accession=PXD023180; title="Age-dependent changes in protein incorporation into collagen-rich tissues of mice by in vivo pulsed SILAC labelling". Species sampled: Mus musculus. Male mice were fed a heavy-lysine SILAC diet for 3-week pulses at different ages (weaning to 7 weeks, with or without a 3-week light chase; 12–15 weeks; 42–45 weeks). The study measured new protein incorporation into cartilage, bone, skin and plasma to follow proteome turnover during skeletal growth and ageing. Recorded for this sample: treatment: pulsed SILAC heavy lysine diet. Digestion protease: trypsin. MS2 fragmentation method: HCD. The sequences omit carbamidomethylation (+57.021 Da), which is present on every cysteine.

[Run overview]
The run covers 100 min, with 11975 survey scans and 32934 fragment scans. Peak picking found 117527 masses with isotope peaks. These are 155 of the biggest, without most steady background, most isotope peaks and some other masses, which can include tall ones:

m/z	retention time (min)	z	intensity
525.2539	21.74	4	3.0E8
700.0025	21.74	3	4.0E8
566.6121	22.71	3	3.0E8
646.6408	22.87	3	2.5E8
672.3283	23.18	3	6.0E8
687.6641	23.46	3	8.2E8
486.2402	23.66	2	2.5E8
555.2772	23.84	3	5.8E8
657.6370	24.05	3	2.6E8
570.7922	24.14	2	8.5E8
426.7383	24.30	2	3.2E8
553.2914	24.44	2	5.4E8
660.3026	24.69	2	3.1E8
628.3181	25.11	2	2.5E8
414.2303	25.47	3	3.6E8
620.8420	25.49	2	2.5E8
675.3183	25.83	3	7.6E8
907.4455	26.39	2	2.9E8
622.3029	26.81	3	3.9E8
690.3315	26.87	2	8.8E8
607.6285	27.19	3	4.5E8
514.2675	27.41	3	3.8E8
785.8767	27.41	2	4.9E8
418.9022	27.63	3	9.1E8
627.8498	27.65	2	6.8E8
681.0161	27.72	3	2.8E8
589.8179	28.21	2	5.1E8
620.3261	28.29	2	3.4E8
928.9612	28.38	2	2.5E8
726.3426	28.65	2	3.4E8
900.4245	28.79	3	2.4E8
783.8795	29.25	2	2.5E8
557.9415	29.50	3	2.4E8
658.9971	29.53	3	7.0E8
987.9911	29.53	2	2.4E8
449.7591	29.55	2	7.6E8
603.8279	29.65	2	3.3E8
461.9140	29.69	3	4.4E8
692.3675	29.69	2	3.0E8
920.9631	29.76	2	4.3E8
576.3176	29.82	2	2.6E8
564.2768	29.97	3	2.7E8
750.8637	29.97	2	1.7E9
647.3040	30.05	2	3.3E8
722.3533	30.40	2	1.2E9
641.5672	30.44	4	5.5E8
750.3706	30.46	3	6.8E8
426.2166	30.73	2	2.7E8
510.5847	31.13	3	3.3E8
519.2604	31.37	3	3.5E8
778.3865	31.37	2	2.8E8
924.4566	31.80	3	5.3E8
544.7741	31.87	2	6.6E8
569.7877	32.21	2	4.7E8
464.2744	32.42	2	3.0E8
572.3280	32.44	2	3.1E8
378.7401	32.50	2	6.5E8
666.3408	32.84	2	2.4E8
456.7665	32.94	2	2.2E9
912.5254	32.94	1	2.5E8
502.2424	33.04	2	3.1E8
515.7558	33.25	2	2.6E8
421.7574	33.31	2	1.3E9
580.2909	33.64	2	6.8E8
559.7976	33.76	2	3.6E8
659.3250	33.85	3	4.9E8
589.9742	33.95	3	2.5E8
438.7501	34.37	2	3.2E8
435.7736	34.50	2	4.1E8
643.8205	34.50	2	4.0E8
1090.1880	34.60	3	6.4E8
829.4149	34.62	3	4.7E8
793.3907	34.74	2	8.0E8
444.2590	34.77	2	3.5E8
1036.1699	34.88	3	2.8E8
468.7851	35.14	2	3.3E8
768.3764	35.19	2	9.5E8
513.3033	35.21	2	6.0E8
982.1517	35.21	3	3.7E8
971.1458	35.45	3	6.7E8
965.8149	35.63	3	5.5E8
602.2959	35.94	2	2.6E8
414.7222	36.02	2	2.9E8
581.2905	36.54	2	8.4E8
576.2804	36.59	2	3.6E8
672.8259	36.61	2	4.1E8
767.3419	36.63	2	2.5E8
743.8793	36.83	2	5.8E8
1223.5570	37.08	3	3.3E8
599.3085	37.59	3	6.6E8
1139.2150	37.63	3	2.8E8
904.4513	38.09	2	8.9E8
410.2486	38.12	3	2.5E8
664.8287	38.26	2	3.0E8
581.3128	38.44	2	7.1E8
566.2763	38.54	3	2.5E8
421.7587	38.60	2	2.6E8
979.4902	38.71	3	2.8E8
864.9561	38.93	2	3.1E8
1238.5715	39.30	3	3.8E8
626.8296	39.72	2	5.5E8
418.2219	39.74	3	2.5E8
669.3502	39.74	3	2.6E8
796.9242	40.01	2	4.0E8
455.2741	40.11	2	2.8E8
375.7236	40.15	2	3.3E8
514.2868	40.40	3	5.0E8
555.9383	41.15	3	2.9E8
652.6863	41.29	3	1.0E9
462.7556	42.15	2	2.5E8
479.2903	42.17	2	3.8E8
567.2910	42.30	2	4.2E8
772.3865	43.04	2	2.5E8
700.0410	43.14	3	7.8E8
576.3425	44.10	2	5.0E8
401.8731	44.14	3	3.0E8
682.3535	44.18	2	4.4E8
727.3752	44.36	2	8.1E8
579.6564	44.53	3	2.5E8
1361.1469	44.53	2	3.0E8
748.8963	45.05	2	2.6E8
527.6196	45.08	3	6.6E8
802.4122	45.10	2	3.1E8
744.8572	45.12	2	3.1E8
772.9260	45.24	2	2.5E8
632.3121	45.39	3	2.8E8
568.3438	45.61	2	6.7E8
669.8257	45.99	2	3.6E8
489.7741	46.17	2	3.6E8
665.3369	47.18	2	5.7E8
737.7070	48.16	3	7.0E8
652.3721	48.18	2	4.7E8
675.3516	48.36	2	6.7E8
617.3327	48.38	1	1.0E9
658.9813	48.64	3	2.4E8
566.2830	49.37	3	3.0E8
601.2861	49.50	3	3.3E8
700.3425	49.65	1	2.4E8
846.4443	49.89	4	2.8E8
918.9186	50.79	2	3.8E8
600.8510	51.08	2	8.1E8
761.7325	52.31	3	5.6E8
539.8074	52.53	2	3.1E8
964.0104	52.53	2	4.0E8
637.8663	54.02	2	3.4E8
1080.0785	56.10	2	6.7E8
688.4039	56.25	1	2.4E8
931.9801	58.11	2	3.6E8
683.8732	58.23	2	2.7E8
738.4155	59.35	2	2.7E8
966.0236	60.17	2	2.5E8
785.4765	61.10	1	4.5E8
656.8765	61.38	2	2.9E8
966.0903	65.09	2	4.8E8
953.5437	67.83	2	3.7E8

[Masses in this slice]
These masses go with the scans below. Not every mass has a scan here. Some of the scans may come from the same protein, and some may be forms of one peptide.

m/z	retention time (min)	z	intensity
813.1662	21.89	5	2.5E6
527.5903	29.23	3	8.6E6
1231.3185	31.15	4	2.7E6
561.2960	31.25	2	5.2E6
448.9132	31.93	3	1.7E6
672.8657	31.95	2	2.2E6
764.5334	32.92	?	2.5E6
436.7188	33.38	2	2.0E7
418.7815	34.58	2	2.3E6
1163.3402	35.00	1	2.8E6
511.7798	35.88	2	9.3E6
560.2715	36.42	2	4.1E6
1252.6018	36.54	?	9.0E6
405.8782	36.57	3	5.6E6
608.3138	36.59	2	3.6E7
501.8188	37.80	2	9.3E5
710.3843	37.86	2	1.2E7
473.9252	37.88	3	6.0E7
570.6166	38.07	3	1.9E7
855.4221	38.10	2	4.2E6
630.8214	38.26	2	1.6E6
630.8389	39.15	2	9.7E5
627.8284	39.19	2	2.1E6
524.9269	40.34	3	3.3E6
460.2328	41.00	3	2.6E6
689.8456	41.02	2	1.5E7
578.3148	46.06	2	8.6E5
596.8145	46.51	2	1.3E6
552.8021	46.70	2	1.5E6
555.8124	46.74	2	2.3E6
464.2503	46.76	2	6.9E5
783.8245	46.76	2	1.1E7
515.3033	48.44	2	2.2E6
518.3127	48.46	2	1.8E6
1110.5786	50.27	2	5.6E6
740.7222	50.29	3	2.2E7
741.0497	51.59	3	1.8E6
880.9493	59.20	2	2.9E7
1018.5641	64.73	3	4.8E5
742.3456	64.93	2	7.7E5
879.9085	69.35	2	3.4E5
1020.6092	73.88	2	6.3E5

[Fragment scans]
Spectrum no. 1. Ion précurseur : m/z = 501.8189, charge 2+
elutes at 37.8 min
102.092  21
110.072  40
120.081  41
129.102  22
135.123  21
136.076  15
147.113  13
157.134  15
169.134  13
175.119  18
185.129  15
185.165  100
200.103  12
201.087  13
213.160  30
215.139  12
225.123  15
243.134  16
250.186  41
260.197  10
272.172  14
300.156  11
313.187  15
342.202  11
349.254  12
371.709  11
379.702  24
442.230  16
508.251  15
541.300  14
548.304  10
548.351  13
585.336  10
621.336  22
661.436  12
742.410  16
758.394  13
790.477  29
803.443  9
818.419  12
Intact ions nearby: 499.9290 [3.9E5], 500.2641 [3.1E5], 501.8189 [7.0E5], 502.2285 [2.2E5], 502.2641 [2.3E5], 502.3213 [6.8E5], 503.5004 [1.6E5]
Top hit: LVEIAQVPK[Label:13C(6)] 0.99
Source protein: UTP--glucose-1-phosphate uridylyltransferase (Ugp2, Q91ZJ5)
Identified fragments:
y(2)	250.186
y(3)	349.254
y(5)	548.351
y(6)	661.436
y(7)	790.477
b(2)	213.160
b(3)	342.202
y(1)-H2O	135.123
a(2)	185.165
internal IAQ	313.187
internal EIAQ	442.230

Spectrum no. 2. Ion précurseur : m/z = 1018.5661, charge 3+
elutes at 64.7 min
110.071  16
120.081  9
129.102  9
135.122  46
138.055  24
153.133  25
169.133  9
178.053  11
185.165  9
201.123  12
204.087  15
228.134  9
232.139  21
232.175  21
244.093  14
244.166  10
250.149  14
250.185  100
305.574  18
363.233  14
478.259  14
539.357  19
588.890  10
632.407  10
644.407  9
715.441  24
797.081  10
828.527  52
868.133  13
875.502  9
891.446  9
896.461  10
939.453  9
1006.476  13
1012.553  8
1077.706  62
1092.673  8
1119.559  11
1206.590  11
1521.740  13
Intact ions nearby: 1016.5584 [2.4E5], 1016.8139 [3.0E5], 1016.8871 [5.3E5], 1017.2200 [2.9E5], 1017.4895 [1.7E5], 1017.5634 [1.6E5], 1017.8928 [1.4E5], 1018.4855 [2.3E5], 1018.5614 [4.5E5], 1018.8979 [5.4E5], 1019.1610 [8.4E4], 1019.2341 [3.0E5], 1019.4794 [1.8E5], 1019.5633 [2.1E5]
Top hit: DK[Label:13C(6)]LDGNELDLSLSDLNEVPVK[Label:13C(6)]ELAALPK[Label:13C(6)] 0.90
Source protein: Leucine-rich repeat-containing protein 59 (Lrrc59, Q922Q8)
Identified fragments:
y(1)	153.133
y(2)	250.185
y(10)	1077.706
y(10)^2	539.357
y(11)^2	588.890
b(2)	250.149
b(3)	363.233
b(4)	478.259
b(8)	891.446
b(9)	1006.476
b(10)	1119.559
b(11)	1206.590
b(14)	1521.740
b(17)^2	939.453
y(1)-H2O	135.122
y(2)-H2O	232.175
y(12)-H2O^2	644.407
b(2)-H2O	232.139
prec-H2O^3	1012.553
internal LS	201.123
internal LN	228.134
internal NE	244.093

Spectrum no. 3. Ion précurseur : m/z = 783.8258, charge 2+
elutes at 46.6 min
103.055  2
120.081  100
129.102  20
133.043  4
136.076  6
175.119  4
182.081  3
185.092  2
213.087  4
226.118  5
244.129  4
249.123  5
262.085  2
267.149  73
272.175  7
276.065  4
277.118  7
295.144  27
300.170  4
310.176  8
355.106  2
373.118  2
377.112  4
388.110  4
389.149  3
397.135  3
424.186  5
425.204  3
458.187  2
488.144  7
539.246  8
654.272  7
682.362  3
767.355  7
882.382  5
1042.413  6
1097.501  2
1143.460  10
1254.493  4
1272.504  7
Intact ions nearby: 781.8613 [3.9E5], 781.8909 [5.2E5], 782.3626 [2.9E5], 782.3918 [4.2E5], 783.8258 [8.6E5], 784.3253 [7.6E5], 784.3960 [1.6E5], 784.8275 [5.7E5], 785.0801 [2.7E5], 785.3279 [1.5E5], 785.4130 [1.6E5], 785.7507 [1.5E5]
Top hit: FFETCDLDNDKY 0.99
Source protein: SPARC (Sparc, P07214)
Identified fragments:
y(1)	182.081
y(2)	310.176
y(3)	425.204
y(4)	539.246
y(5)	654.272
y(6)	767.355
y(7)	882.382
y(8)	1042.413
y(9)	1143.460
y(10)	1272.504
b(2)	295.144
b(3)	424.186
y(10)-H2O	1254.493
a(2)	267.149
internal DK	244.129
internal FE-CO	249.123
internal TC	262.085
internal CD	276.065
internal FE	277.118
internal TCD	377.112
internal CDL	389.149
internal DLDN	458.187
imm(F)	120.081
imm(C(cam))	133.043
imm(Y)	136.076

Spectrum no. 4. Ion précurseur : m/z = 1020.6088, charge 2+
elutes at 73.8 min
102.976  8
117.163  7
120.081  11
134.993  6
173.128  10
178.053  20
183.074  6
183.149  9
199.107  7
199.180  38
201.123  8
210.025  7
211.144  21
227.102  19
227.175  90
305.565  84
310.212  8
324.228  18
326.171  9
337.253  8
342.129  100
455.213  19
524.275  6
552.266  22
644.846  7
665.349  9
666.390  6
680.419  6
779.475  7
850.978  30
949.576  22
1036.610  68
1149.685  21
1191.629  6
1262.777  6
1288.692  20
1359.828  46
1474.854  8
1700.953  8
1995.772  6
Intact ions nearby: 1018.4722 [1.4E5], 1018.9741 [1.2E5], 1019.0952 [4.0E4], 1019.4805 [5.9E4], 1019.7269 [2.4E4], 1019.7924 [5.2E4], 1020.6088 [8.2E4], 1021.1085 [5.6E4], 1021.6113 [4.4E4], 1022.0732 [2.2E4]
Top hit: LLLPEDPLISGLLNSQALK[Label:13C(6)] 0.99
Source protein: Fatty acid synthase (Fasn, P19096)
Identified fragments:
y(3)	337.253
y(6)	666.390
y(7)	779.475
y(9)	949.576
y(10)	1036.610
y(11)	1149.685
y(12)	1262.777
y(13)	1359.828
y(13)^2	680.419
y(14)	1474.854
y(16)	1700.953
y(16)^2	850.978
b(2)	227.175
a(2)	199.180
internal IS-CO	173.128
internal LP-CO	183.149
internal PE-CO	199.107
internal IS	201.123
internal LP	211.144
internal PE	227.102
internal LLP	324.228
internal DPL	326.171
internal PED	342.129
internal LPED	455.213
internal PEDPL	552.266
internal PEDPLI	665.349

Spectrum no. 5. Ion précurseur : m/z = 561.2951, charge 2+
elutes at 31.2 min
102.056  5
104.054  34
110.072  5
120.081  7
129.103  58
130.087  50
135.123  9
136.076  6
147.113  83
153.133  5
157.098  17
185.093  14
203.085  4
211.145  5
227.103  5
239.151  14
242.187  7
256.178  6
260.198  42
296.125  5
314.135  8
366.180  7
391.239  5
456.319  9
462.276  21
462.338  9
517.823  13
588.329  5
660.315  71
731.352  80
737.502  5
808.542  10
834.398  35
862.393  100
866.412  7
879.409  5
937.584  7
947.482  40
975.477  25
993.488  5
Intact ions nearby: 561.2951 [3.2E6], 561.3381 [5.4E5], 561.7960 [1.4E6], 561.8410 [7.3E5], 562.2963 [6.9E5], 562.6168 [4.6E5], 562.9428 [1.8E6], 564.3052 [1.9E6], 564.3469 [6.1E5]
Top hit: VRMSADAMLK 0.99
Source protein: Troponin I, fast skeletal muscle (Tnni2, P13412)
Identified fragments:
y(1)	147.113
y(2)	260.198
y(3)	391.239
y(4)	462.276
y(8)	866.412
b(2)	256.178
b(6)	660.315
b(7)	731.352
b(7)^2	366.180
b(8)	862.393
b(9)	975.477
y(1)-H2O	129.103
y(1)-NH3	130.087
y(2)-H2O	242.187
b(2)-NH3	239.151
a(8)	834.398
a(9)	947.482
internal AM	203.085
imm(M)	104.054

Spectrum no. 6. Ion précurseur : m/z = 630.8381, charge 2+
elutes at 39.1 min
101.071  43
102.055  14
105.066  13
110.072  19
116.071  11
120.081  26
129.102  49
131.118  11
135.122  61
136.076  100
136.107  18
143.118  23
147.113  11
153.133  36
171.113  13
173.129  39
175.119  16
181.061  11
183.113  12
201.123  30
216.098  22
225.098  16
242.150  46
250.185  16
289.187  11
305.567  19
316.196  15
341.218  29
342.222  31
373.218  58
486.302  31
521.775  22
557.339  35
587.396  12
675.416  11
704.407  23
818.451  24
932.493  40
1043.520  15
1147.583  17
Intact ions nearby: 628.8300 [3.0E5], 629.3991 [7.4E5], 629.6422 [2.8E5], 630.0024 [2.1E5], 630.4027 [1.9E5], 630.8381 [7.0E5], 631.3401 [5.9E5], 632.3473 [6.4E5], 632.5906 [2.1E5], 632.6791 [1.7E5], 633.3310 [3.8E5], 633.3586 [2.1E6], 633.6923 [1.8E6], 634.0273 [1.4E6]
Top hit: LSQNNFALGYK[Label:13C(6)] 0.99
Source protein: Non-selective voltage-gated ion channel VDAC3 (Vdac3, Q60931)
Identified fragments:
y(1)	153.133
y(2)	316.196
y(3)	373.218
y(4)	486.302
y(5)	557.339
y(6)	704.407
y(7)	818.451
y(8)	932.493
y(10)	1147.583
b(2)	201.123
y(1)-H2O	135.122
y(1)-NH3	136.107
y(9)-NH3	1043.520
b(2)-H2O	183.113
a(2)	173.129
internal LG-CO	143.118
internal LG	171.113
internal SQ	216.098
internal ALG	242.150
imm(Q)	101.071
imm(F)	120.081
imm(Y)	136.076

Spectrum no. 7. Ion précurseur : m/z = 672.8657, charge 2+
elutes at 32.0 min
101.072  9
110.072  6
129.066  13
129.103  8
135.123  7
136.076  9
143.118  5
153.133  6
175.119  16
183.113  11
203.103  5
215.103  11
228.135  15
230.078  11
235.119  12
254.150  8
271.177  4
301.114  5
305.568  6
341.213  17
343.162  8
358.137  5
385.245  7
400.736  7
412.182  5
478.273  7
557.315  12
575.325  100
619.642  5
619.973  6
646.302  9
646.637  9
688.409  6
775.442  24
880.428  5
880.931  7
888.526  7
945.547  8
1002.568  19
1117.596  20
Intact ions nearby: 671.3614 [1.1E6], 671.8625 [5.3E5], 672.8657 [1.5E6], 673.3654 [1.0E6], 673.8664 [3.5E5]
Top hit: GAVDGGLSIPHSTK[Label:13C(6)] 0.99
Source protein: Large ribosomal subunit protein uL18 (Rpl5, P47962)
Identified fragments:
y(1)	153.133
y(3)	341.213
y(4)	478.273
y(5)	575.325
y(6)	688.409
y(7)	775.442
y(8)	888.526
y(9)	945.547
y(10)	1002.568
y(11)	1117.596
b(2)	129.066
b(3)	228.135
b(4)	343.162
y(1)-H2O	135.123
y(5)-H2O	557.315
a(2)	101.072
internal VD	215.103
internal DGG	230.078
internal PH	235.119
imm(H)	110.072

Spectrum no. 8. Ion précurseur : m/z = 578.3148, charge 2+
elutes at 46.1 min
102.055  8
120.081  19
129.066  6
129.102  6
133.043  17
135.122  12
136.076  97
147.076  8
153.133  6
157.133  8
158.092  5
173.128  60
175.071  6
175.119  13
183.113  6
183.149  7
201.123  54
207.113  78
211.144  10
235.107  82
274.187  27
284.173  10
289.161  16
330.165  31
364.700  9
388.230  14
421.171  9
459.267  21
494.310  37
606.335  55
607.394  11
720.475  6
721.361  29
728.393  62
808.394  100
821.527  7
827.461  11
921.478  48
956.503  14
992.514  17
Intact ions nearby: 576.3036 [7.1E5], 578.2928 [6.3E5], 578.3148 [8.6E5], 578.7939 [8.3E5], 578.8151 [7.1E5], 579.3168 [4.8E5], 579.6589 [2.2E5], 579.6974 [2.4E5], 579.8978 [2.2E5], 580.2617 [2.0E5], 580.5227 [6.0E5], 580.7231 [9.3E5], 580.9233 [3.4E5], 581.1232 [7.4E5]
Top hit: SSCTIIPLMK[Label:13C(6)] 0.90
Source protein: Fatty acid synthase (Fasn, P19096)
Identified fragments:
y(1)	153.133
y(2)	284.173
y(4)	494.310
y(5)	607.394
y(6)	720.475
y(7)	821.527
b(2)	175.071
y(1)-H2O	135.122
a(2)	147.076
imm(C(cam))	133.043

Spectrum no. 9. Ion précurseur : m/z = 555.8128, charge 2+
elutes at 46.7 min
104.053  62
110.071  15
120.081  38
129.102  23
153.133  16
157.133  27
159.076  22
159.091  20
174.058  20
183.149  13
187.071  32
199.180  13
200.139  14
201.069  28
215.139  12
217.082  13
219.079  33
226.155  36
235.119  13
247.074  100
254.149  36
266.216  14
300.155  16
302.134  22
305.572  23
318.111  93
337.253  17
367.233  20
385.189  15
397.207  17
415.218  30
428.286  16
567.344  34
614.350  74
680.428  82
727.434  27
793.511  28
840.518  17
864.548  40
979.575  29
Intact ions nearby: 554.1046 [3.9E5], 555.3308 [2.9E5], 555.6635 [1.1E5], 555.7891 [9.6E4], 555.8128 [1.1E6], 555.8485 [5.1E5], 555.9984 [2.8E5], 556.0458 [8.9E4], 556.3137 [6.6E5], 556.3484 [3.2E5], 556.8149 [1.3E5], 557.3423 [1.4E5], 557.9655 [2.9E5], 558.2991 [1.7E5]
Top hit: MDAILTEAIK[Label:13C(6)] 0.99
Source protein: Heterochromatin protein 1-binding protein 3 (Hp1bp3, Q3TEA8)
Identified fragments:
y(1)	153.133
y(2)	266.216
y(3)	337.253
y(5)	567.344
y(6)	680.428
y(7)	793.511
y(8)	864.548
y(9)	979.575
b(2)	247.074
b(3)	318.111
a(2)	219.079
internal DA-CO	159.076
internal DA	187.071
internal LT	215.139
internal DAI	300.155
internal TEA	302.134
internal LTEA	415.218
imm(M)	104.053

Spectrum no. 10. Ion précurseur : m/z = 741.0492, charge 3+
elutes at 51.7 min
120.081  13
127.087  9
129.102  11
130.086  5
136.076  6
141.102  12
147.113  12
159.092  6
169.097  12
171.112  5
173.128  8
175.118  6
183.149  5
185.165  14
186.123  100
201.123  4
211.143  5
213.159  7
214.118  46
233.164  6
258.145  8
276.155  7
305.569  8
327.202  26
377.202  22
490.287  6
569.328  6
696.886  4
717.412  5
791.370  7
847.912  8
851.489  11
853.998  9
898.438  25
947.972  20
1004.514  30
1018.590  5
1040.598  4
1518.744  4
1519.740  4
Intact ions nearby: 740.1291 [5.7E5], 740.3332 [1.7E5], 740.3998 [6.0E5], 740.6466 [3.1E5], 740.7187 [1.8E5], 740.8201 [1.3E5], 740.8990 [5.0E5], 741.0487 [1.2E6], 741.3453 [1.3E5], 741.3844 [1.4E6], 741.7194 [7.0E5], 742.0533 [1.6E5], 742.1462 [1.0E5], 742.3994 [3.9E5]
Top hit: NVLVTLYERDEGN[Deamidated]NLLTEK 0.90
Source protein: SPARC (Sparc, P07214)
Identified fragments:
y(1)	147.113
y(2)	276.155
y(3)	377.202
y(4)	490.287
y(6)	717.412
y(13)^2	791.370
y(14)^2	847.912
y(15)^2	898.438
y(16)^2	947.972
y(17)^2	1004.514
b(2)	214.118
b(3)	327.202
y(1)-H2O	129.102
y(1)-NH3	130.086
y(2)-H2O	258.145
a(2)	186.123
internal VT-CO	173.128
internal VL-CO	185.165
internal VT	201.123
internal VL	213.159
imm(Y)	136.076

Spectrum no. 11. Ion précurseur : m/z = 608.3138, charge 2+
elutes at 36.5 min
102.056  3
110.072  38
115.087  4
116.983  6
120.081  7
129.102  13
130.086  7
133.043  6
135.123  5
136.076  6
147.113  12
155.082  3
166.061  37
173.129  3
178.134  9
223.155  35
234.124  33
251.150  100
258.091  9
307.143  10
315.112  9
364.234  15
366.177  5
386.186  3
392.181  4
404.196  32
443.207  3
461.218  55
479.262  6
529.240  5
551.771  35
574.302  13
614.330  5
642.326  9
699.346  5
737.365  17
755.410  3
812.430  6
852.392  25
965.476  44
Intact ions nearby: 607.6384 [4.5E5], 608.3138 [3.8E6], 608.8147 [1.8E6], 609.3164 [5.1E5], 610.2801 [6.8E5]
Top hit: LHLDYIGPCK 0.99
Source protein: SPARC (Sparc, P07214)
Identified fragments:
y(1)	147.113
y(2)	307.143
y(3)	404.196
y(4)	461.218
y(5)	574.302
y(6)	737.365
y(7)	852.392
y(8)	965.476
y(9)^2	551.771
b(2)	251.150
b(3)	364.234
b(4)	479.262
b(5)	642.326
b(6)	755.410
b(7)	812.430
y(1)-H2O	129.102
y(1)-NH3	130.086
y(3)-H2O	386.186
y(4)-H2O	443.207
a(2)	223.155
a(5)	614.330
internal GP	155.082
internal PC	258.091
internal GPC	315.112
internal HLD	366.177
internal LDY	392.181
internal HLDY	529.240
imm(H)	110.072
imm(C(cam))	133.043
imm(Y)	136.076

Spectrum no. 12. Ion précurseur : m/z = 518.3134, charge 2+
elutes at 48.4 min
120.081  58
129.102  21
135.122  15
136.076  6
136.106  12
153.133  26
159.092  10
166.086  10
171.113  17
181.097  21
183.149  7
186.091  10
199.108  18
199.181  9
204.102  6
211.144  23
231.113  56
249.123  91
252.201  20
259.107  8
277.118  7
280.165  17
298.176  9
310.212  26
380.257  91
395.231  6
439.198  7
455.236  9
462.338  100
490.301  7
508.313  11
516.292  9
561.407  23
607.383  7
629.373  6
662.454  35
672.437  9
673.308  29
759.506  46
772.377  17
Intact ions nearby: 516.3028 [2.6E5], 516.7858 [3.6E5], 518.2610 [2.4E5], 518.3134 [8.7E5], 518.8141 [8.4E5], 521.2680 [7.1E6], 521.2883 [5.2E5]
Top hit: EFPTVPLVK[Label:13C(6)] 0.99
Source protein: UTP--glucose-1-phosphate uridylyltransferase (Ugp2, Q91ZJ5)
Identified fragments:
y(1)	153.133
y(2)	252.201
y(4)	462.338
y(5)	561.407
y(6)	662.454
y(7)	759.506
y(7)^2	380.257
b(2)	277.118
y(1)-H2O	135.122
y(1)-NH3	136.106
b(2)-H2O	259.107
a(2)	249.123
internal PT-CO	171.113
internal PT-H2O	181.097
internal PL-CO	183.149
internal PT	199.108
internal PL	211.144
internal PTV-H2O	280.165
internal PTV	298.176
internal VPL	310.212
internal PTVP	395.231
internal PTVPL	508.313
internal PTVPLV	607.383
imm(F)	120.081

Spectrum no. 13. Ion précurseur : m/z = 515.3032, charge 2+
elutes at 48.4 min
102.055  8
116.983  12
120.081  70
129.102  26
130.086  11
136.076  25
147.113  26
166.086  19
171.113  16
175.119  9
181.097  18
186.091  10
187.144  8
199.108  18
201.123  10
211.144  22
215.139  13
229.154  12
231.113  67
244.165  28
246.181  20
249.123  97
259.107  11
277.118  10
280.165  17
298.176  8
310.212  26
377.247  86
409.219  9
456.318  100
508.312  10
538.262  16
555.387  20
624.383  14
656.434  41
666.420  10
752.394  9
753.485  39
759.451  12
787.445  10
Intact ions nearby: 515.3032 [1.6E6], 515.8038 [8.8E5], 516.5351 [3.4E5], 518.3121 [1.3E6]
Against scan 12, this peptide measures about 6.02 Da lighter. Shared peaks include that scan's b(2). Shifted by that mass: that scan's y(1) to 147.113, y(2) to 246.181, y(4) to 456.318, y(5) to 555.387, y(6) to 656.434.
Top hit: EFPTVPLVK 0.99
Source protein: UTP--glucose-1-phosphate uridylyltransferase (Ugp2, Q91ZJ5)
Identified fragments:
y(1)	147.113
y(2)	246.181
y(4)	456.318
y(5)	555.387
y(6)	656.434
y(7)	753.485
y(7)^2	377.247
b(2)	277.118
y(1)-H2O	129.102
y(1)-NH3	130.086
y(2)-NH3	229.154
b(2)-H2O	259.107
a(1)	102.055
a(2)	249.123
internal PT-CO	171.113
internal PT-H2O	181.097
internal PT	199.108
internal TV	201.123
internal PL	211.144
internal PTV-H2O	280.165
internal PTV	298.176
internal VPL	310.212
internal PTVPL	508.312
imm(F)	120.081

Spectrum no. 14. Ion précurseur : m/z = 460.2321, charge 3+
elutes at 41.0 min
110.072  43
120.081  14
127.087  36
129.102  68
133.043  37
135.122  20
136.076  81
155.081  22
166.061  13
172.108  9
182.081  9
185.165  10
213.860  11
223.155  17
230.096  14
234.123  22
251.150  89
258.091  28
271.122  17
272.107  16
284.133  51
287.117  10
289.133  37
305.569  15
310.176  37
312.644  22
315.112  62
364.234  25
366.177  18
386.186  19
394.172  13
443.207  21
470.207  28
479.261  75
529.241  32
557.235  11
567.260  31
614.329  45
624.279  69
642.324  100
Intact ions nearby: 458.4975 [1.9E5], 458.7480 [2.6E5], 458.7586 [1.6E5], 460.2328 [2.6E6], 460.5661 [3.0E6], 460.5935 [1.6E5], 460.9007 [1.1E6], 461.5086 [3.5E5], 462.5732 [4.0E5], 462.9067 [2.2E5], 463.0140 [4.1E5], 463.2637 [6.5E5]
Against scan 11, the neutral mass is about 163.06 Da heavier. The peaks in common include that scan's b(2), b(3), b(4) and b(5). Moved by the same mass: that scan's y(1) to 310.176 (y(2) here), y(2) to 470.207 (y(3) here), y(3) to 567.260 (y(4) here), y(4) to 624.279 (y(5) here).
Top hit: LHLDYIGPCKY 0.99
Source protein: SPARC (Sparc, P07214)
Identified fragments:
y(1)	182.081
y(2)	310.176
y(3)	470.207
y(4)	567.260
y(4)^2	284.133
y(5)	624.279
y(5)^2	312.644
b(2)	251.150
b(3)	364.234
b(4)	479.261
b(5)	642.324
a(2)	223.155
a(5)	614.329
internal GP-CO	127.087
internal GP	155.081
internal PC-CO	230.096
internal PC	258.091
internal CK	289.133
internal GPC	315.112
internal HLD	366.177
internal PCK	386.186
internal GPCK	443.207
internal HLDY	529.241
imm(H)	110.072
imm(C(cam))	133.043
imm(Y)	136.076

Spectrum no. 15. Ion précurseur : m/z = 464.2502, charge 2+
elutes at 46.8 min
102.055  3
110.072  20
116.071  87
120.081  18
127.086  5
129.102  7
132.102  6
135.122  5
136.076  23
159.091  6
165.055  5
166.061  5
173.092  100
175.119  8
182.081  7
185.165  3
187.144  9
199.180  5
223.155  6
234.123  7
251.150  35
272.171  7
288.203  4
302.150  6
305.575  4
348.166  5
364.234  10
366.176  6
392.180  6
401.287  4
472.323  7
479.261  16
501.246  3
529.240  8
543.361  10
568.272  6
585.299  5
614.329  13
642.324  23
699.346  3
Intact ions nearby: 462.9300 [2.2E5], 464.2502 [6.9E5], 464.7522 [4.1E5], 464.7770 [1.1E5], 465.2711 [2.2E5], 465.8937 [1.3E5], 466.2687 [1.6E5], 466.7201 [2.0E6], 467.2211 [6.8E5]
Compared with scan 11, the neutral mass is about 288.13 Da lighter. The peaks in common include that scan's b(2), b(3), b(4) and b(5). Moved by the same mass: scan 11's y(3) to 116.071 (y(1) here), y(4) to 173.092 (y(2) here).
Top hit: LHLDYIGP 0.99
Source protein: SPARC (Sparc, P07214)
Identified fragments:
y(1)	116.071
y(2)	173.092
b(2)	251.150
b(3)	364.234
b(4)	479.261
b(5)	642.324
a(2)	223.155
a(5)	614.329
internal HLD	366.176
internal LDY	392.180
internal HLDY	529.240
imm(H)	110.072
imm(Y)	136.076

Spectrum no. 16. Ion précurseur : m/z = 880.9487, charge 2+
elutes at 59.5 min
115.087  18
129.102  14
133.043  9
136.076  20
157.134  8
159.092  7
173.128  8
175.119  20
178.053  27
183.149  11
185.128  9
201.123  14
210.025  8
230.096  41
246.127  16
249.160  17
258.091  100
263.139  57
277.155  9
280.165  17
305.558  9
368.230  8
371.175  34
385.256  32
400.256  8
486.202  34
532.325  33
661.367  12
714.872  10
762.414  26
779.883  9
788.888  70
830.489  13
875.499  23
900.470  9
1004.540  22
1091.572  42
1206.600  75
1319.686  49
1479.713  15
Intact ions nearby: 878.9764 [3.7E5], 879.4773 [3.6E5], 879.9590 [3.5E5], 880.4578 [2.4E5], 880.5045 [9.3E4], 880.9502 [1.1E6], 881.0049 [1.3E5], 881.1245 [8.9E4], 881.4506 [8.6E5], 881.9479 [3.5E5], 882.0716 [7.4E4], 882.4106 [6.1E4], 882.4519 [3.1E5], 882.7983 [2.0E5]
Top hit: IAPCLDSELTEFPLR 0.99
Source protein: SPARC (Sparc, P07214)
Identified fragments:
y(1)	175.119
y(3)	385.256
y(4)	532.325
y(5)	661.367
y(6)	762.414
y(7)	875.499
y(8)	1004.540
y(9)	1091.572
y(10)	1206.600
y(11)	1319.686
y(12)	1479.713
y(13)^2	788.888
b(2)	185.128
y(3)-NH3	368.230
y(13)-H2O^2	779.883
a(2)	157.134
internal PC-CO	230.096
internal PC	258.091
internal PCL	371.175
internal PCLD	486.202
imm(C(cam))	133.043

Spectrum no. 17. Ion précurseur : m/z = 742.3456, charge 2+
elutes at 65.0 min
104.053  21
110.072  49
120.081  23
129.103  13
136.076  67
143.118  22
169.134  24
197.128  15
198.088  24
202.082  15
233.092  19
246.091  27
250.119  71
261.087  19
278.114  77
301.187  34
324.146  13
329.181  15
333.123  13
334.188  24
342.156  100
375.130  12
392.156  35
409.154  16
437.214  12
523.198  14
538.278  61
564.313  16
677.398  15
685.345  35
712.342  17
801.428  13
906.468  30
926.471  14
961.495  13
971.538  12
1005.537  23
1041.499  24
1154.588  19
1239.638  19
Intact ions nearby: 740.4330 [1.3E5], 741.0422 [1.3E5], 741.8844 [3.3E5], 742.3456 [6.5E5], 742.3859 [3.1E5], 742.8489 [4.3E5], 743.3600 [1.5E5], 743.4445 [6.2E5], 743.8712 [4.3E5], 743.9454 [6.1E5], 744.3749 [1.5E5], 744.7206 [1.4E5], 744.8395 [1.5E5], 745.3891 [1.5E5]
Top hit: NYNMYIFPVHW 0.99
Source protein: SPARC (Sparc, P07214)
Identified fragments:
y(2)	342.156
y(4)	538.278
y(5)	685.345
y(7)	961.495
b(2)	278.114
b(3)	392.156
b(4)	523.198
y(2)-H2O	324.146
b(2)-NH3	261.087
b(3)-NH3	375.130
a(2)	250.119
internal PV-CO	169.134
internal PV	197.128
internal NM	246.091
internal PVH	334.188
internal YNM	409.154
imm(M)	104.053
imm(H)	110.072
imm(F)	120.081
imm(Y)	136.076

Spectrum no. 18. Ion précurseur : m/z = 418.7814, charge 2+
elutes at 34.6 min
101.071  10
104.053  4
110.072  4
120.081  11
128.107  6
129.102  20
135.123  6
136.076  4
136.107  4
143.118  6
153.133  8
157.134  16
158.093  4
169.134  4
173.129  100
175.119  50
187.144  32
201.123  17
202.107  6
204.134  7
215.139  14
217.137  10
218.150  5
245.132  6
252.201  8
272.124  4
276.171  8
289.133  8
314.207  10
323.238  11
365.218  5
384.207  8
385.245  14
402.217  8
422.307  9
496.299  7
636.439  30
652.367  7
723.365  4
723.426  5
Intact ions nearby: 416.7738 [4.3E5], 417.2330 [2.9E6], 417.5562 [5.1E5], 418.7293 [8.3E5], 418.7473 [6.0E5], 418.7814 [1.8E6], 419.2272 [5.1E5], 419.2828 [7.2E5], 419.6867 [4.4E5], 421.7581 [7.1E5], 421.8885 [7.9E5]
Top hit: TIAVSLVK[Label:13C(6)] 0.65
Source protein: RUN and FYVE domain-containing 2 (Rufy2, Q8BR30), if the peptide is right
Identified fragments:
y(1)	153.133
y(2)	252.201
b(2)	215.139
b(4)	385.245
y(1)-H2O	135.123
y(1)-NH3	136.107
y(4)-NH3^2	218.150
a(2)	187.144

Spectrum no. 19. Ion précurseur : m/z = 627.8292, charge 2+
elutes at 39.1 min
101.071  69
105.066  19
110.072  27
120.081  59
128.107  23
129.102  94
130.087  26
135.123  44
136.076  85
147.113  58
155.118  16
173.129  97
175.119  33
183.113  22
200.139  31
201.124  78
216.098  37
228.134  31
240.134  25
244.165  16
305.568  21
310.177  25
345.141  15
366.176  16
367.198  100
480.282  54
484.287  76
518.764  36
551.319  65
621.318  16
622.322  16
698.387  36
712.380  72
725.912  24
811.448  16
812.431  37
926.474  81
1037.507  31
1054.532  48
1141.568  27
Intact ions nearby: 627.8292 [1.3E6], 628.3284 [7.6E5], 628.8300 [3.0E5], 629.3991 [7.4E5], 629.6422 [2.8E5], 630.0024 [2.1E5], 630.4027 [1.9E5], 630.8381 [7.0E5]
Against scan 6, the neutral mass is about 6.02 Da lighter. The peaks in common include scan 6's b(2). Moved by the same mass: scan 6's y(1) to 147.113, y(2) to 310.177, y(3) to 367.198, y(4) to 480.282, y(5) to 551.319.
Top hit: LSQNNFALGYK 0.99
Source protein: Non-selective voltage-gated ion channel VDAC3 (Vdac3, Q60931)
Identified fragments:
y(1)	147.113
y(2)	310.177
y(3)	367.198
y(4)	480.282
y(5)	551.319
y(6)	698.387
y(7)	812.431
y(8)	926.474
y(9)	1054.532
y(10)	1141.568
b(2)	201.124
y(1)-H2O	129.102
y(1)-NH3	130.087
y(9)-NH3	1037.507
b(2)-H2O	183.113
a(2)	173.129
internal SQ	216.098
imm(Q)	101.071
imm(F)	120.081
imm(Y)	136.076

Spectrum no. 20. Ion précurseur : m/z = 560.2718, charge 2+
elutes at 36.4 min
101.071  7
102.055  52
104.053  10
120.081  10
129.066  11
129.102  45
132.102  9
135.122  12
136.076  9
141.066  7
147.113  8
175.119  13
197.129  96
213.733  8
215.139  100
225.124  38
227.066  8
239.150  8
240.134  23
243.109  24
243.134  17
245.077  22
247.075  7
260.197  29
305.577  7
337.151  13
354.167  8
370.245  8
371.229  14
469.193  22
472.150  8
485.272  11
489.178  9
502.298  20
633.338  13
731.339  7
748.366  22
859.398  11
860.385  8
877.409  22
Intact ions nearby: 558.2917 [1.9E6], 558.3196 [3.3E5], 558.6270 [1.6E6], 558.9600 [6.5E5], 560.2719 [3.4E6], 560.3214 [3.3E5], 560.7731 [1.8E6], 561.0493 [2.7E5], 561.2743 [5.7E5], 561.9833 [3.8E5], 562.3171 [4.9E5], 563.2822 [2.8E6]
Top hit: ELEDMNQKL 0.99
Source protein: Troponin I, fast skeletal muscle (Tnni2, P13412)
Identified fragments:
y(1)	132.102
y(2)	260.197
y(4)	502.298
y(5)	633.338
y(6)	748.366
y(7)	877.409
b(2)	243.134
y(3)-H2O	370.245
y(3)-NH3	371.229
y(4)-NH3	485.272
y(6)-NH3	731.339
y(7)-H2O	859.398
y(7)-NH3	860.385
b(2)-H2O	225.124
b(3)-H2O	354.167
b(4)-H2O	469.193
a(1)	102.055
a(2)	215.139
internal ED-H2O	227.066
internal NQ	243.109
internal ED	245.077
internal DM	247.075
internal DMNQ	489.178
imm(Q)	101.071
imm(M)	104.053

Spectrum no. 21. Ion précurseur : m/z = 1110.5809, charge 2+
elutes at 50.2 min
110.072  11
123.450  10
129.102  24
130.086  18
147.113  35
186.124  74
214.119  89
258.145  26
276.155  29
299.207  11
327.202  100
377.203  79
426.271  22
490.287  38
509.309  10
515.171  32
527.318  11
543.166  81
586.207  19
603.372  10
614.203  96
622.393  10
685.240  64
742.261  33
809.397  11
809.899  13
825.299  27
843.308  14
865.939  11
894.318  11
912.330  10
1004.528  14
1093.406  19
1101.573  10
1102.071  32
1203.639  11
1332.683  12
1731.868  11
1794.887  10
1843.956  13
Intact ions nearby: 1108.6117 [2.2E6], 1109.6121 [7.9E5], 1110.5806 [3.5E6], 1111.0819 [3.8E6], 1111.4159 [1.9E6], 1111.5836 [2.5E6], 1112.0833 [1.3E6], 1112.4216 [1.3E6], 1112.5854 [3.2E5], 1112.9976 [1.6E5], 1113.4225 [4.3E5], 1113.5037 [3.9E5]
Against scan 10, this peptide measures about 0.98 Da lighter. The peaks in common include that scan's b(2), b(3), y(1), y(2), y(3) and y(4).
Top hit: NVLVTLYERDEGNNLLTEK 0.99
Source protein: SPARC (Sparc, P07214)
Identified fragments:
y(1)	147.113
y(2)	276.155
y(3)	377.203
y(4)	490.287
y(5)	603.372
y(15)	1794.887
b(2)	214.119
b(3)	327.202
b(4)	426.271
b(5)	527.318
b(10)	1203.639
b(11)	1332.683
b(14)^2	809.397
b(15)^2	865.939
b(16)	1843.956
y(1)-H2O	129.102
y(1)-NH3	130.086
y(2)-H2O	258.145
b(5)-H2O	509.309
b(6)-H2O	622.393
a(2)	186.124
a(3)	299.207
prec-H2O^2	1101.573
prec-NH3^2	1102.071
b(14)^2 M+1	809.899

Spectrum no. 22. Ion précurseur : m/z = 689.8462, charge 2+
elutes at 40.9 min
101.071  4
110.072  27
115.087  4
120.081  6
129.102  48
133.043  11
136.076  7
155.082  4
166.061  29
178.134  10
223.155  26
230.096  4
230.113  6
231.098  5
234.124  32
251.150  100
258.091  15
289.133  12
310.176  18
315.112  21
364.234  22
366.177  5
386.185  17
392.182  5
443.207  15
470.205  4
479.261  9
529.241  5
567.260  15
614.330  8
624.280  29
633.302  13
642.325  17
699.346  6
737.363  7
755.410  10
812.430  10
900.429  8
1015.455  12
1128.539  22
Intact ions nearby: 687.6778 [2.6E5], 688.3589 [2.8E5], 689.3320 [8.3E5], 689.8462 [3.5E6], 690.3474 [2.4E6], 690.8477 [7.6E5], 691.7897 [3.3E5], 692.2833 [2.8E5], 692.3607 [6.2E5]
Same neutral mass as scan 14, in a different charge state and at about the same time. Recurring here: scan 14's b(2), b(3), b(4), b(5), y(2), y(3), y(4) and y(5).
Top hit: LHLDYIGPCKY 0.99
Source protein: SPARC (Sparc, P07214)
Identified fragments:
y(2)	310.176
y(3)	470.205
y(4)	567.260
y(5)	624.280
y(6)	737.363
y(7)	900.429
y(8)	1015.455
y(9)	1128.539
y(10)^2	633.302
b(2)	251.150
b(3)	364.234
b(4)	479.261
b(5)	642.325
b(6)	755.410
b(7)	812.430
a(2)	223.155
a(5)	614.330
internal GP	155.082
internal PC-CO	230.096
internal PC	258.091
internal CK	289.133
internal GPC	315.112
internal HLD	366.177
internal PCK	386.185
internal LDY	392.182
internal GPCK	443.207
internal HLDY	529.241
imm(H)	110.072
imm(C(cam))	133.043
imm(Y)	136.076

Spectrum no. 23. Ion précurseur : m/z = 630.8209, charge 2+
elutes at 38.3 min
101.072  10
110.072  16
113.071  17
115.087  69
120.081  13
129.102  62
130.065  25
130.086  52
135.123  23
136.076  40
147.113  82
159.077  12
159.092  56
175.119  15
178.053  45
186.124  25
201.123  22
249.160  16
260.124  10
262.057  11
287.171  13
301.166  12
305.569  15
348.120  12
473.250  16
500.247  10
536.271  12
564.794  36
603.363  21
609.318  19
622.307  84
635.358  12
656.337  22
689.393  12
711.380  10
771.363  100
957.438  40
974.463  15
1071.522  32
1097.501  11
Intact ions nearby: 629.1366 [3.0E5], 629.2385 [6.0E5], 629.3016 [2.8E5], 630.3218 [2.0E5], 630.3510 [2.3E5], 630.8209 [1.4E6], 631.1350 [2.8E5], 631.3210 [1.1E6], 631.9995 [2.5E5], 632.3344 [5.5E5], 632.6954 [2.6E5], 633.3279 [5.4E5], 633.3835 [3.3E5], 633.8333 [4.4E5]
Top hit: DLRDVGDWR[Deamidated]K 0.90
Source protein: Troponin I, fast skeletal muscle (Tnni2, P13412)
Identified fragments:
y(1)	147.113
b(4)	500.247
b(6)	656.337
b(7)	771.363
b(8)	957.438
y(1)-H2O	129.102
y(1)-NH3	130.086
y(2)-NH3	287.171
y(3)-NH3	473.250
y(9)-NH3^2	564.794
b(9)-NH3	1097.501
a(2)	201.123
prec-NH3^2	622.307
imm(W)	159.092

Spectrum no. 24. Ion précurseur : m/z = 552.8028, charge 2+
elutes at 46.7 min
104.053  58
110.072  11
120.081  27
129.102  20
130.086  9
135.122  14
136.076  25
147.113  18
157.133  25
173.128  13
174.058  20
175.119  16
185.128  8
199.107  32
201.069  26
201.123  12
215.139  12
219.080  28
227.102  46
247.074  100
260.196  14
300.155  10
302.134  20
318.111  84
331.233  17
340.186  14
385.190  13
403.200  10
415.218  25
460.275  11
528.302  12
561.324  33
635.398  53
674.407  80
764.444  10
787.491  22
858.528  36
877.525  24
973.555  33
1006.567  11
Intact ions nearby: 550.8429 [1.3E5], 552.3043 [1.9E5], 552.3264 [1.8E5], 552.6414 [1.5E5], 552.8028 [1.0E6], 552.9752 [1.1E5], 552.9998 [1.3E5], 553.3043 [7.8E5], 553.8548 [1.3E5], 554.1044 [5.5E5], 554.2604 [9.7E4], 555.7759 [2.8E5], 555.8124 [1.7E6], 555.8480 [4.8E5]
Relative to scan 9, the neutral mass is about 6.02 Da lighter. Shared peaks include that scan's b(2) and b(3). Shifted by that mass: that scan's y(1) to 147.113, y(2) to 260.196, y(3) to 331.233, y(5) to 561.324, y(6) to 674.407.
Top hit: MDAILTEAIK 0.99
Source protein: Heterochromatin protein 1-binding protein 3 (Hp1bp3, Q3TEA8)
Identified fragments:
y(1)	147.113
y(2)	260.196
y(3)	331.233
y(4)	460.275
y(5)	561.324
y(6)	674.407
y(7)	787.491
y(8)	858.528
y(9)	973.555
b(2)	247.074
b(3)	318.111
y(1)-H2O	129.102
y(1)-NH3	130.086
a(2)	219.080
internal AI-CO	157.133
internal AI	185.128
internal LT	215.139
internal DAI	300.155
internal TEA	302.134
internal LTEA	415.218
imm(M)	104.053

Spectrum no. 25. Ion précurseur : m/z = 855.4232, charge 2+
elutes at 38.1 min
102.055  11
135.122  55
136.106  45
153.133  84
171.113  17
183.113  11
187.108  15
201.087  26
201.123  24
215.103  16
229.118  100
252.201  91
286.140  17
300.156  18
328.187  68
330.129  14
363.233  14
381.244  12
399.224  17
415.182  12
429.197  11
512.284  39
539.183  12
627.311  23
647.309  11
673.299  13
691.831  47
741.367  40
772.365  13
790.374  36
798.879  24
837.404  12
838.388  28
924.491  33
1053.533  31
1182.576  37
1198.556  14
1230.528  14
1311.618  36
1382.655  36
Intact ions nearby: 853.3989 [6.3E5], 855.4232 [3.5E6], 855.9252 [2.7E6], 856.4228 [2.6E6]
Top hit: IDVAEEEK[Label:13C(6)]YDMEVK[Label:13C(6)] 0.99
Source protein: Troponin I, fast skeletal muscle (Tnni2, P13412)
Identified fragments:
y(1)	153.133
y(2)	252.201
y(3)	381.244
y(4)	512.284
y(5)	627.311
y(6)	790.374
y(7)	924.491
y(8)	1053.533
y(9)	1182.576
y(10)	1311.618
y(11)	1382.655
y(11)^2	691.831
y(12)^2	741.367
y(13)^2	798.879
b(2)	229.118
b(3)	328.187
b(4)	399.224
b(10)	1198.556
y(1)-H2O	135.122
y(1)-NH3	136.106
y(3)-H2O	363.233
y(6)-H2O	772.365
y(10)-H2O^2	647.309
a(2)	201.123
internal VA	171.113
internal DV-CO	187.108
internal AE	201.087
internal DV	215.103
internal DVA	286.140
internal VAE	300.156
internal AEE	330.129
internal DVAE	415.182
internal VAEE	429.197
internal YDME	539.183
imm(E)	102.055

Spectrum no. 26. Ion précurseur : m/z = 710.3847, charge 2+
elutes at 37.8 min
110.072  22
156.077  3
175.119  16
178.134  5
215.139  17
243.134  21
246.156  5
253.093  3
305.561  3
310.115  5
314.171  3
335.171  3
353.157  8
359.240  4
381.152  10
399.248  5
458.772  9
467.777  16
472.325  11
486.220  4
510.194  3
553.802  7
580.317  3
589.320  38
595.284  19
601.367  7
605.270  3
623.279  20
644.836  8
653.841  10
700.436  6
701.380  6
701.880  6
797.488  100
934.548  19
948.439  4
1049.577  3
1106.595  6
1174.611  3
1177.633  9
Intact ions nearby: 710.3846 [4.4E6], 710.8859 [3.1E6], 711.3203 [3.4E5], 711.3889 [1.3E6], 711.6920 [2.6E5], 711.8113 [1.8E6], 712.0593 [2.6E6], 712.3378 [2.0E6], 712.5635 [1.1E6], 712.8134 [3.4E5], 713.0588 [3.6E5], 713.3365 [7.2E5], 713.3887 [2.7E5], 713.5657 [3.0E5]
Top hit: LEAGDHPVELLAR 0.99
Source protein: SPARC (Sparc, P07214)
Identified fragments:
y(1)	175.119
y(2)	246.156
y(3)	359.240
y(4)	472.325
y(5)	601.367
y(6)	700.436
y(7)	797.488
y(7)^2	399.248
y(8)	934.548
y(8)^2	467.777
y(9)	1049.577
y(10)	1106.595
y(10)^2	553.802
y(11)	1177.633
y(11)^2	589.320
y(12)^2	653.841
b(2)	243.134
b(3)	314.171
b(5)	486.220
b(6)	623.279
b(9)	948.439
b(11)	1174.611
y(8)-H2O^2	458.772
y(11)-H2O^2	580.317
y(12)-H2O^2	644.836
b(6)-H2O	605.270
a(2)	215.139
a(6)	595.284
prec-H2O^2	701.380
internal DH	253.093
internal GDH	310.115
internal AGDH	381.152
imm(H)	110.072
prec-H2O^2 M+1	701.880

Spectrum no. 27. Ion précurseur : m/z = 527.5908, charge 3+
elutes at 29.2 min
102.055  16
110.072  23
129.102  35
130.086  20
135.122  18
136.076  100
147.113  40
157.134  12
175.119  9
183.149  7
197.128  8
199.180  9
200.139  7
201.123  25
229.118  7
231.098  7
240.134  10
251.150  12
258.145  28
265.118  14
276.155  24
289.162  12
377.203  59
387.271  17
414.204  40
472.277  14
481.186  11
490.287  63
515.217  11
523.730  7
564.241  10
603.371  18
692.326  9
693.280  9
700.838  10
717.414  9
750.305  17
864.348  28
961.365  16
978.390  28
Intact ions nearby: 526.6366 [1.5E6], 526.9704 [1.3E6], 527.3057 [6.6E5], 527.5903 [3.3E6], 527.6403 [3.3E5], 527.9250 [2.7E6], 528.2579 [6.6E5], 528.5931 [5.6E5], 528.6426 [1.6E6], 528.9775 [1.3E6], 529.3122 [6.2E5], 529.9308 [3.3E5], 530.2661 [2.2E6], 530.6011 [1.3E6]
Compared with scan 21, the neutral mass is about 639.40 Da lighter. Recurring here: that scan's y(1), y(2), y(3), y(4) and y(5). Shifted by that mass: that scan's b(10) to 564.241 (b(4) here), b(11) to 693.280 (b(5) here).
Top hit: YERDEGNNLLTEK 0.99
Source protein: SPARC (Sparc, P07214)
Identified fragments:
y(1)	147.113
y(2)	276.155
y(3)	377.203
y(4)	490.287
y(5)	603.371
y(6)	717.414
b(4)	564.241
b(5)	693.280
b(6)	750.305
b(7)	864.348
b(8)	978.390
y(1)-H2O	129.102
y(1)-NH3	130.086
y(2)-H2O	258.145
y(4)-H2O	472.277
y(12)-NH3^2	700.838
b(8)-NH3	961.365
b(8)-NH3^2	481.186
a(2)	265.118
internal TE	231.098
imm(E)	102.055
imm(Y)	136.076

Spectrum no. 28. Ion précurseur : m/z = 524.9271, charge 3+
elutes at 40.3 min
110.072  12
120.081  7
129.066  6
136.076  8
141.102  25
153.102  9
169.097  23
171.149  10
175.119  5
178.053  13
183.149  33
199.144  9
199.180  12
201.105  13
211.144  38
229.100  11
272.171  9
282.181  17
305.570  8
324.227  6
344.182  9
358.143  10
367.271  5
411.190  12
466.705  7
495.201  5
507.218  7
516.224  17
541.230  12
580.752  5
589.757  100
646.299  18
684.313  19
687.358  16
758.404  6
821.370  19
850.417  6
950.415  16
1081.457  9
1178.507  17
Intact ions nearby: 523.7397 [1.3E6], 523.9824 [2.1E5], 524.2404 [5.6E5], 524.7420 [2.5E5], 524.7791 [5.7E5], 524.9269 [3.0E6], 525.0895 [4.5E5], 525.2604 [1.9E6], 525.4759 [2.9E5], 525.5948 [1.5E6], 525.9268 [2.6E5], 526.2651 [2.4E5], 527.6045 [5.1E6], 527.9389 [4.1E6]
Top hit: APLIPMEHCTTRF 0.99
Source protein: SPARC (Sparc, P07214)
Identified fragments:
y(5)	684.313
y(6)	821.370
y(6)^2	411.190
y(7)	950.415
y(8)	1081.457
y(8)^2	541.230
y(9)	1178.507
y(9)^2	589.757
y(10)^2	646.299
b(2)	169.097
b(3)	282.181
y(7)-H2O^2	466.705
y(9)-H2O^2	580.752
a(2)	141.102
internal PL-CO	183.149
internal PM-CO	201.105
internal PL	211.144
internal PM	229.100
internal PLI	324.227
internal PME	358.143
internal PMEH	495.201
imm(H)	110.072
imm(F)	120.081

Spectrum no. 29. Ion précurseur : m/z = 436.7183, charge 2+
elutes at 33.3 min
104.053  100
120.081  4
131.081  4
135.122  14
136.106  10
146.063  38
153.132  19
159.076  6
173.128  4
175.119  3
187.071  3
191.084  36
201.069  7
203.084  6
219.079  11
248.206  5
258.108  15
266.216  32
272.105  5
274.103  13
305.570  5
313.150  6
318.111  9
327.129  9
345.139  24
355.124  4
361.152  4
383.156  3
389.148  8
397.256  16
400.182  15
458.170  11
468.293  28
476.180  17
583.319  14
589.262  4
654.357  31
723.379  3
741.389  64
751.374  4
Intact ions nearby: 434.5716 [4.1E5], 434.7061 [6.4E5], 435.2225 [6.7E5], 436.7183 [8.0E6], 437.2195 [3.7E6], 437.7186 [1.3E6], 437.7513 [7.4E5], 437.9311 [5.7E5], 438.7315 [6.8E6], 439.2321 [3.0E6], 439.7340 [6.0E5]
Top hit: MSADAMLK[Label:13C(6)] 0.99
Source protein: Troponin I, fast skeletal muscle (Tnni2, P13412)
Identified fragments:
y(1)	153.132
y(2)	266.216
y(3)	397.256
y(4)	468.293
y(5)	583.319
y(6)	654.357
y(7)	741.389
b(2)	219.079
b(5)	476.180
y(1)-H2O	135.122
y(1)-NH3	136.106
y(2)-H2O	248.206
y(7)-H2O	723.379
b(2)-H2O	201.069
b(3)-H2O	272.105
b(5)-H2O	458.170
a(2)	191.084
internal SA-CO	131.081
internal SA	159.076
internal AD	187.071
internal AM	203.084
internal ADA	258.108
internal SAD	274.103
internal DAM	318.111
internal SADA	345.139
internal ADAM	389.148
imm(M)	104.053

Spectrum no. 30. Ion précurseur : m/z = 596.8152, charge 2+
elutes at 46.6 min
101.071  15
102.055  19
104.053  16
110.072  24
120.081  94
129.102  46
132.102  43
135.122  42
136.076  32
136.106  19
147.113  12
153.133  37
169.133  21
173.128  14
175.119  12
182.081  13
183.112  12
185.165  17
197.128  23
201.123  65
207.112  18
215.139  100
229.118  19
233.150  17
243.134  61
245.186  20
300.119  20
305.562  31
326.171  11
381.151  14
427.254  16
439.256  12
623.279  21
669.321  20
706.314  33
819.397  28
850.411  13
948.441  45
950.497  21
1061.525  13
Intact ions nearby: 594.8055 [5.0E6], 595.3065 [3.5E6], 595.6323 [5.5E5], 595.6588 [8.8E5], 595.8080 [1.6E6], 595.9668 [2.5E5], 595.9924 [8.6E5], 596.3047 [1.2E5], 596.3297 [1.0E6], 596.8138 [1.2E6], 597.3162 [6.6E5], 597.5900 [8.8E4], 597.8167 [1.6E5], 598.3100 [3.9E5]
Relative to scan 26, this peptide measures about 227.14 Da lighter. Recurring here: that scan's b(2), b(6) and b(9). Shifted by that mass: that scan's y(3) to 132.102 (y(1) here), y(4) to 245.186 (y(2) here), y(11) to 950.497 (y(9) here).
Top hit: LEAGDHPVELL 0.99
Source protein: SPARC (Sparc, P07214)
Identified fragments:
y(1)	132.102
y(2)	245.186
y(9)	950.497
b(2)	243.134
b(6)	623.279
b(8)	819.397
b(9)	948.441
b(10)	1061.525
a(2)	215.139
internal PVE	326.171
internal AGDH	381.151
internal PVEL	439.256
imm(E)	102.055
imm(H)	110.072

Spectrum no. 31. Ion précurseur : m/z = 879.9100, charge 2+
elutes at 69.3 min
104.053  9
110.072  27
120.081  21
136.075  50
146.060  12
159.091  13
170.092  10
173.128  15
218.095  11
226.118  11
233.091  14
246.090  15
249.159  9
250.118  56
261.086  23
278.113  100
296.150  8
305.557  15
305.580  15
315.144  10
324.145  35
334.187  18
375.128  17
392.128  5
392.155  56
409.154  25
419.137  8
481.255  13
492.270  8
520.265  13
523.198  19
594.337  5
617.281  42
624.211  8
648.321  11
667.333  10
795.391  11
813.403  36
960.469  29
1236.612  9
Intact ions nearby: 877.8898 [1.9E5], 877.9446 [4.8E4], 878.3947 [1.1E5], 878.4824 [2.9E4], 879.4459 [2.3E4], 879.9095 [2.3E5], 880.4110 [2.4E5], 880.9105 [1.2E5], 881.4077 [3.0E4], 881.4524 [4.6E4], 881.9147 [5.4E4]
Relative to scan 17, the neutral mass is about 275.13 Da heavier. Shared peaks include scan 17's b(2), b(3) and b(4). Shifted by that mass: scan 17's y(2) to 617.281 (y(4) here), y(4) to 813.403 (y(6) here), y(5) to 960.469 (y(7) here), y(7) to 1236.612 (y(9) here).
Top hit: NYNMYIFPVHWQF 0.99
Source protein: SPARC (Sparc, P07214)
Identified fragments:
y(4)	617.281
y(6)	813.403
y(7)	960.469
y(9)	1236.612
b(2)	278.113
b(3)	392.155
b(4)	523.198
b(2)-NH3	261.086
b(3)-NH3	375.128
a(2)	250.118
internal NM-CO	218.095
internal NM	246.090
internal HW-CO	296.150
internal WQ	315.144
internal HW	324.145
internal PVH	334.187
internal YNM	409.154
internal FPVH	481.255
internal PVHW	520.265
internal PVHWQ	648.321
imm(M)	104.053
imm(H)	110.072
imm(F)	120.081
imm(Y)	136.075
imm(W)	159.091

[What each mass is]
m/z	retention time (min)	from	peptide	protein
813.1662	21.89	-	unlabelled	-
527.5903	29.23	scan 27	YERDEGNNLLTEK	Sparc
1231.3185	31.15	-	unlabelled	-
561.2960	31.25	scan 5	VRMSADAMLK	Tnni2
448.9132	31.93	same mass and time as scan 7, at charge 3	GAVDGGLSIPHSTK[Label:13C(6)]	Rpl5
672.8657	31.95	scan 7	GAVDGGLSIPHSTK[Label:13C(6)]	Rpl5
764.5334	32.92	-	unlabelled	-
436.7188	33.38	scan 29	MSADAMLK[Label:13C(6)]	Tnni2
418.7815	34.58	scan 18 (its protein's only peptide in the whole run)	TIAVSLVK[Label:13C(6)] (uncertain)	Rufy2, if the peptide is right (rests on one peptide)
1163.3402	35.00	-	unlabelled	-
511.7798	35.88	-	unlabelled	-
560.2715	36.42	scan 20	ELEDMNQKL	Tnni2
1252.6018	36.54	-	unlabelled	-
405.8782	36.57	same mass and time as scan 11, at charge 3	LHLDYIGPCK	Sparc
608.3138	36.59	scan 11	LHLDYIGPCK	Sparc
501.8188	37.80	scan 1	LVEIAQVPK[Label:13C(6)]	Ugp2
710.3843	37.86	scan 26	LEAGDHPVELLAR	Sparc
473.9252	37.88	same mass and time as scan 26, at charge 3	LEAGDHPVELLAR	Sparc
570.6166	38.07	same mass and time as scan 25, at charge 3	IDVAEEEK[Label:13C(6)]YDMEVK[Label:13C(6)]	Tnni2
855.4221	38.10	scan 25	IDVAEEEK[Label:13C(6)]YDMEVK[Label:13C(6)]	Tnni2
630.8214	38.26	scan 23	DLRDVGDWR[Deamidated]K	Tnni2
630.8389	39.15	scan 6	LSQNNFALGYK[Label:13C(6)]	Vdac3
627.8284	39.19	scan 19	LSQNNFALGYK	Vdac3
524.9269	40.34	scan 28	APLIPMEHCTTRF	Sparc
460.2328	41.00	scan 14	LHLDYIGPCKY	Sparc
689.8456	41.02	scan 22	LHLDYIGPCKY	Sparc
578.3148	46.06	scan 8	SSCTIIPLMK[Label:13C(6)]	Fasn
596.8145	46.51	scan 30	LEAGDHPVELL	Sparc
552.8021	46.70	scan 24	MDAILTEAIK	Hp1bp3
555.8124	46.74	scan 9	MDAILTEAIK[Label:13C(6)]	Hp1bp3
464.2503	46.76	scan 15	LHLDYIGP	Sparc
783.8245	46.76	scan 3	FFETCDLDNDKY	Sparc
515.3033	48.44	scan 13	EFPTVPLVK	Ugp2
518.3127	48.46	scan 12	EFPTVPLVK[Label:13C(6)]	Ugp2
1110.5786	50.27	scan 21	NVLVTLYERDEGNNLLTEK	Sparc
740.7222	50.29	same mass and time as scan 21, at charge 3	NVLVTLYERDEGNNLLTEK	Sparc
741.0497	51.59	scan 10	NVLVTLYERDEGN[Deamidated]NLLTEK	Sparc
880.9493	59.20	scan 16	IAPCLDSELTEFPLR	Sparc
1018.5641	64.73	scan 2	DK[Label:13C(6)]LDGNELDLSLSDLNEVPVK[Label:13C(6)]ELAALPK[Label:13C(6)]	Lrrc59
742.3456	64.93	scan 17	NYNMYIFPVHW	Sparc
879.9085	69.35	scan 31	NYNMYIFPVHWQF	Sparc
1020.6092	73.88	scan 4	LLLPEDPLISGLLNSQALK[Label:13C(6)]	Fasn

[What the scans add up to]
- Scans 1, 12 and 13: 2 peptides of UTP--glucose-1-phosphate uridylyltransferase (Ugp2, Q91ZJ5). These scans cover residues 304-312 and 423-431 of its 508 residues.
- Scans 3, 10, 11, 14, 15, 16, 17, 21, 22, 26, 27, 28, 30 and 31: 12 peptides of SPARC (Sparc, P07214). These scans cover residues 140-165, 172-190, 205-217, 222-234 and 256-279 of its 302 residues.
- Scans 4 and 8: 2 peptides of Fatty acid synthase (Fasn, P19096). These scans cover residues 777-786 and 1202-1220 of its 2504 residues.
- Scans 5, 20, 23, 25 and 29: 5 peptides of Troponin I, fast skeletal muscle (Tnni2, P13412). These scans cover residues 72-85, 92-100, 115-124 and 154-163 of its 182 residues.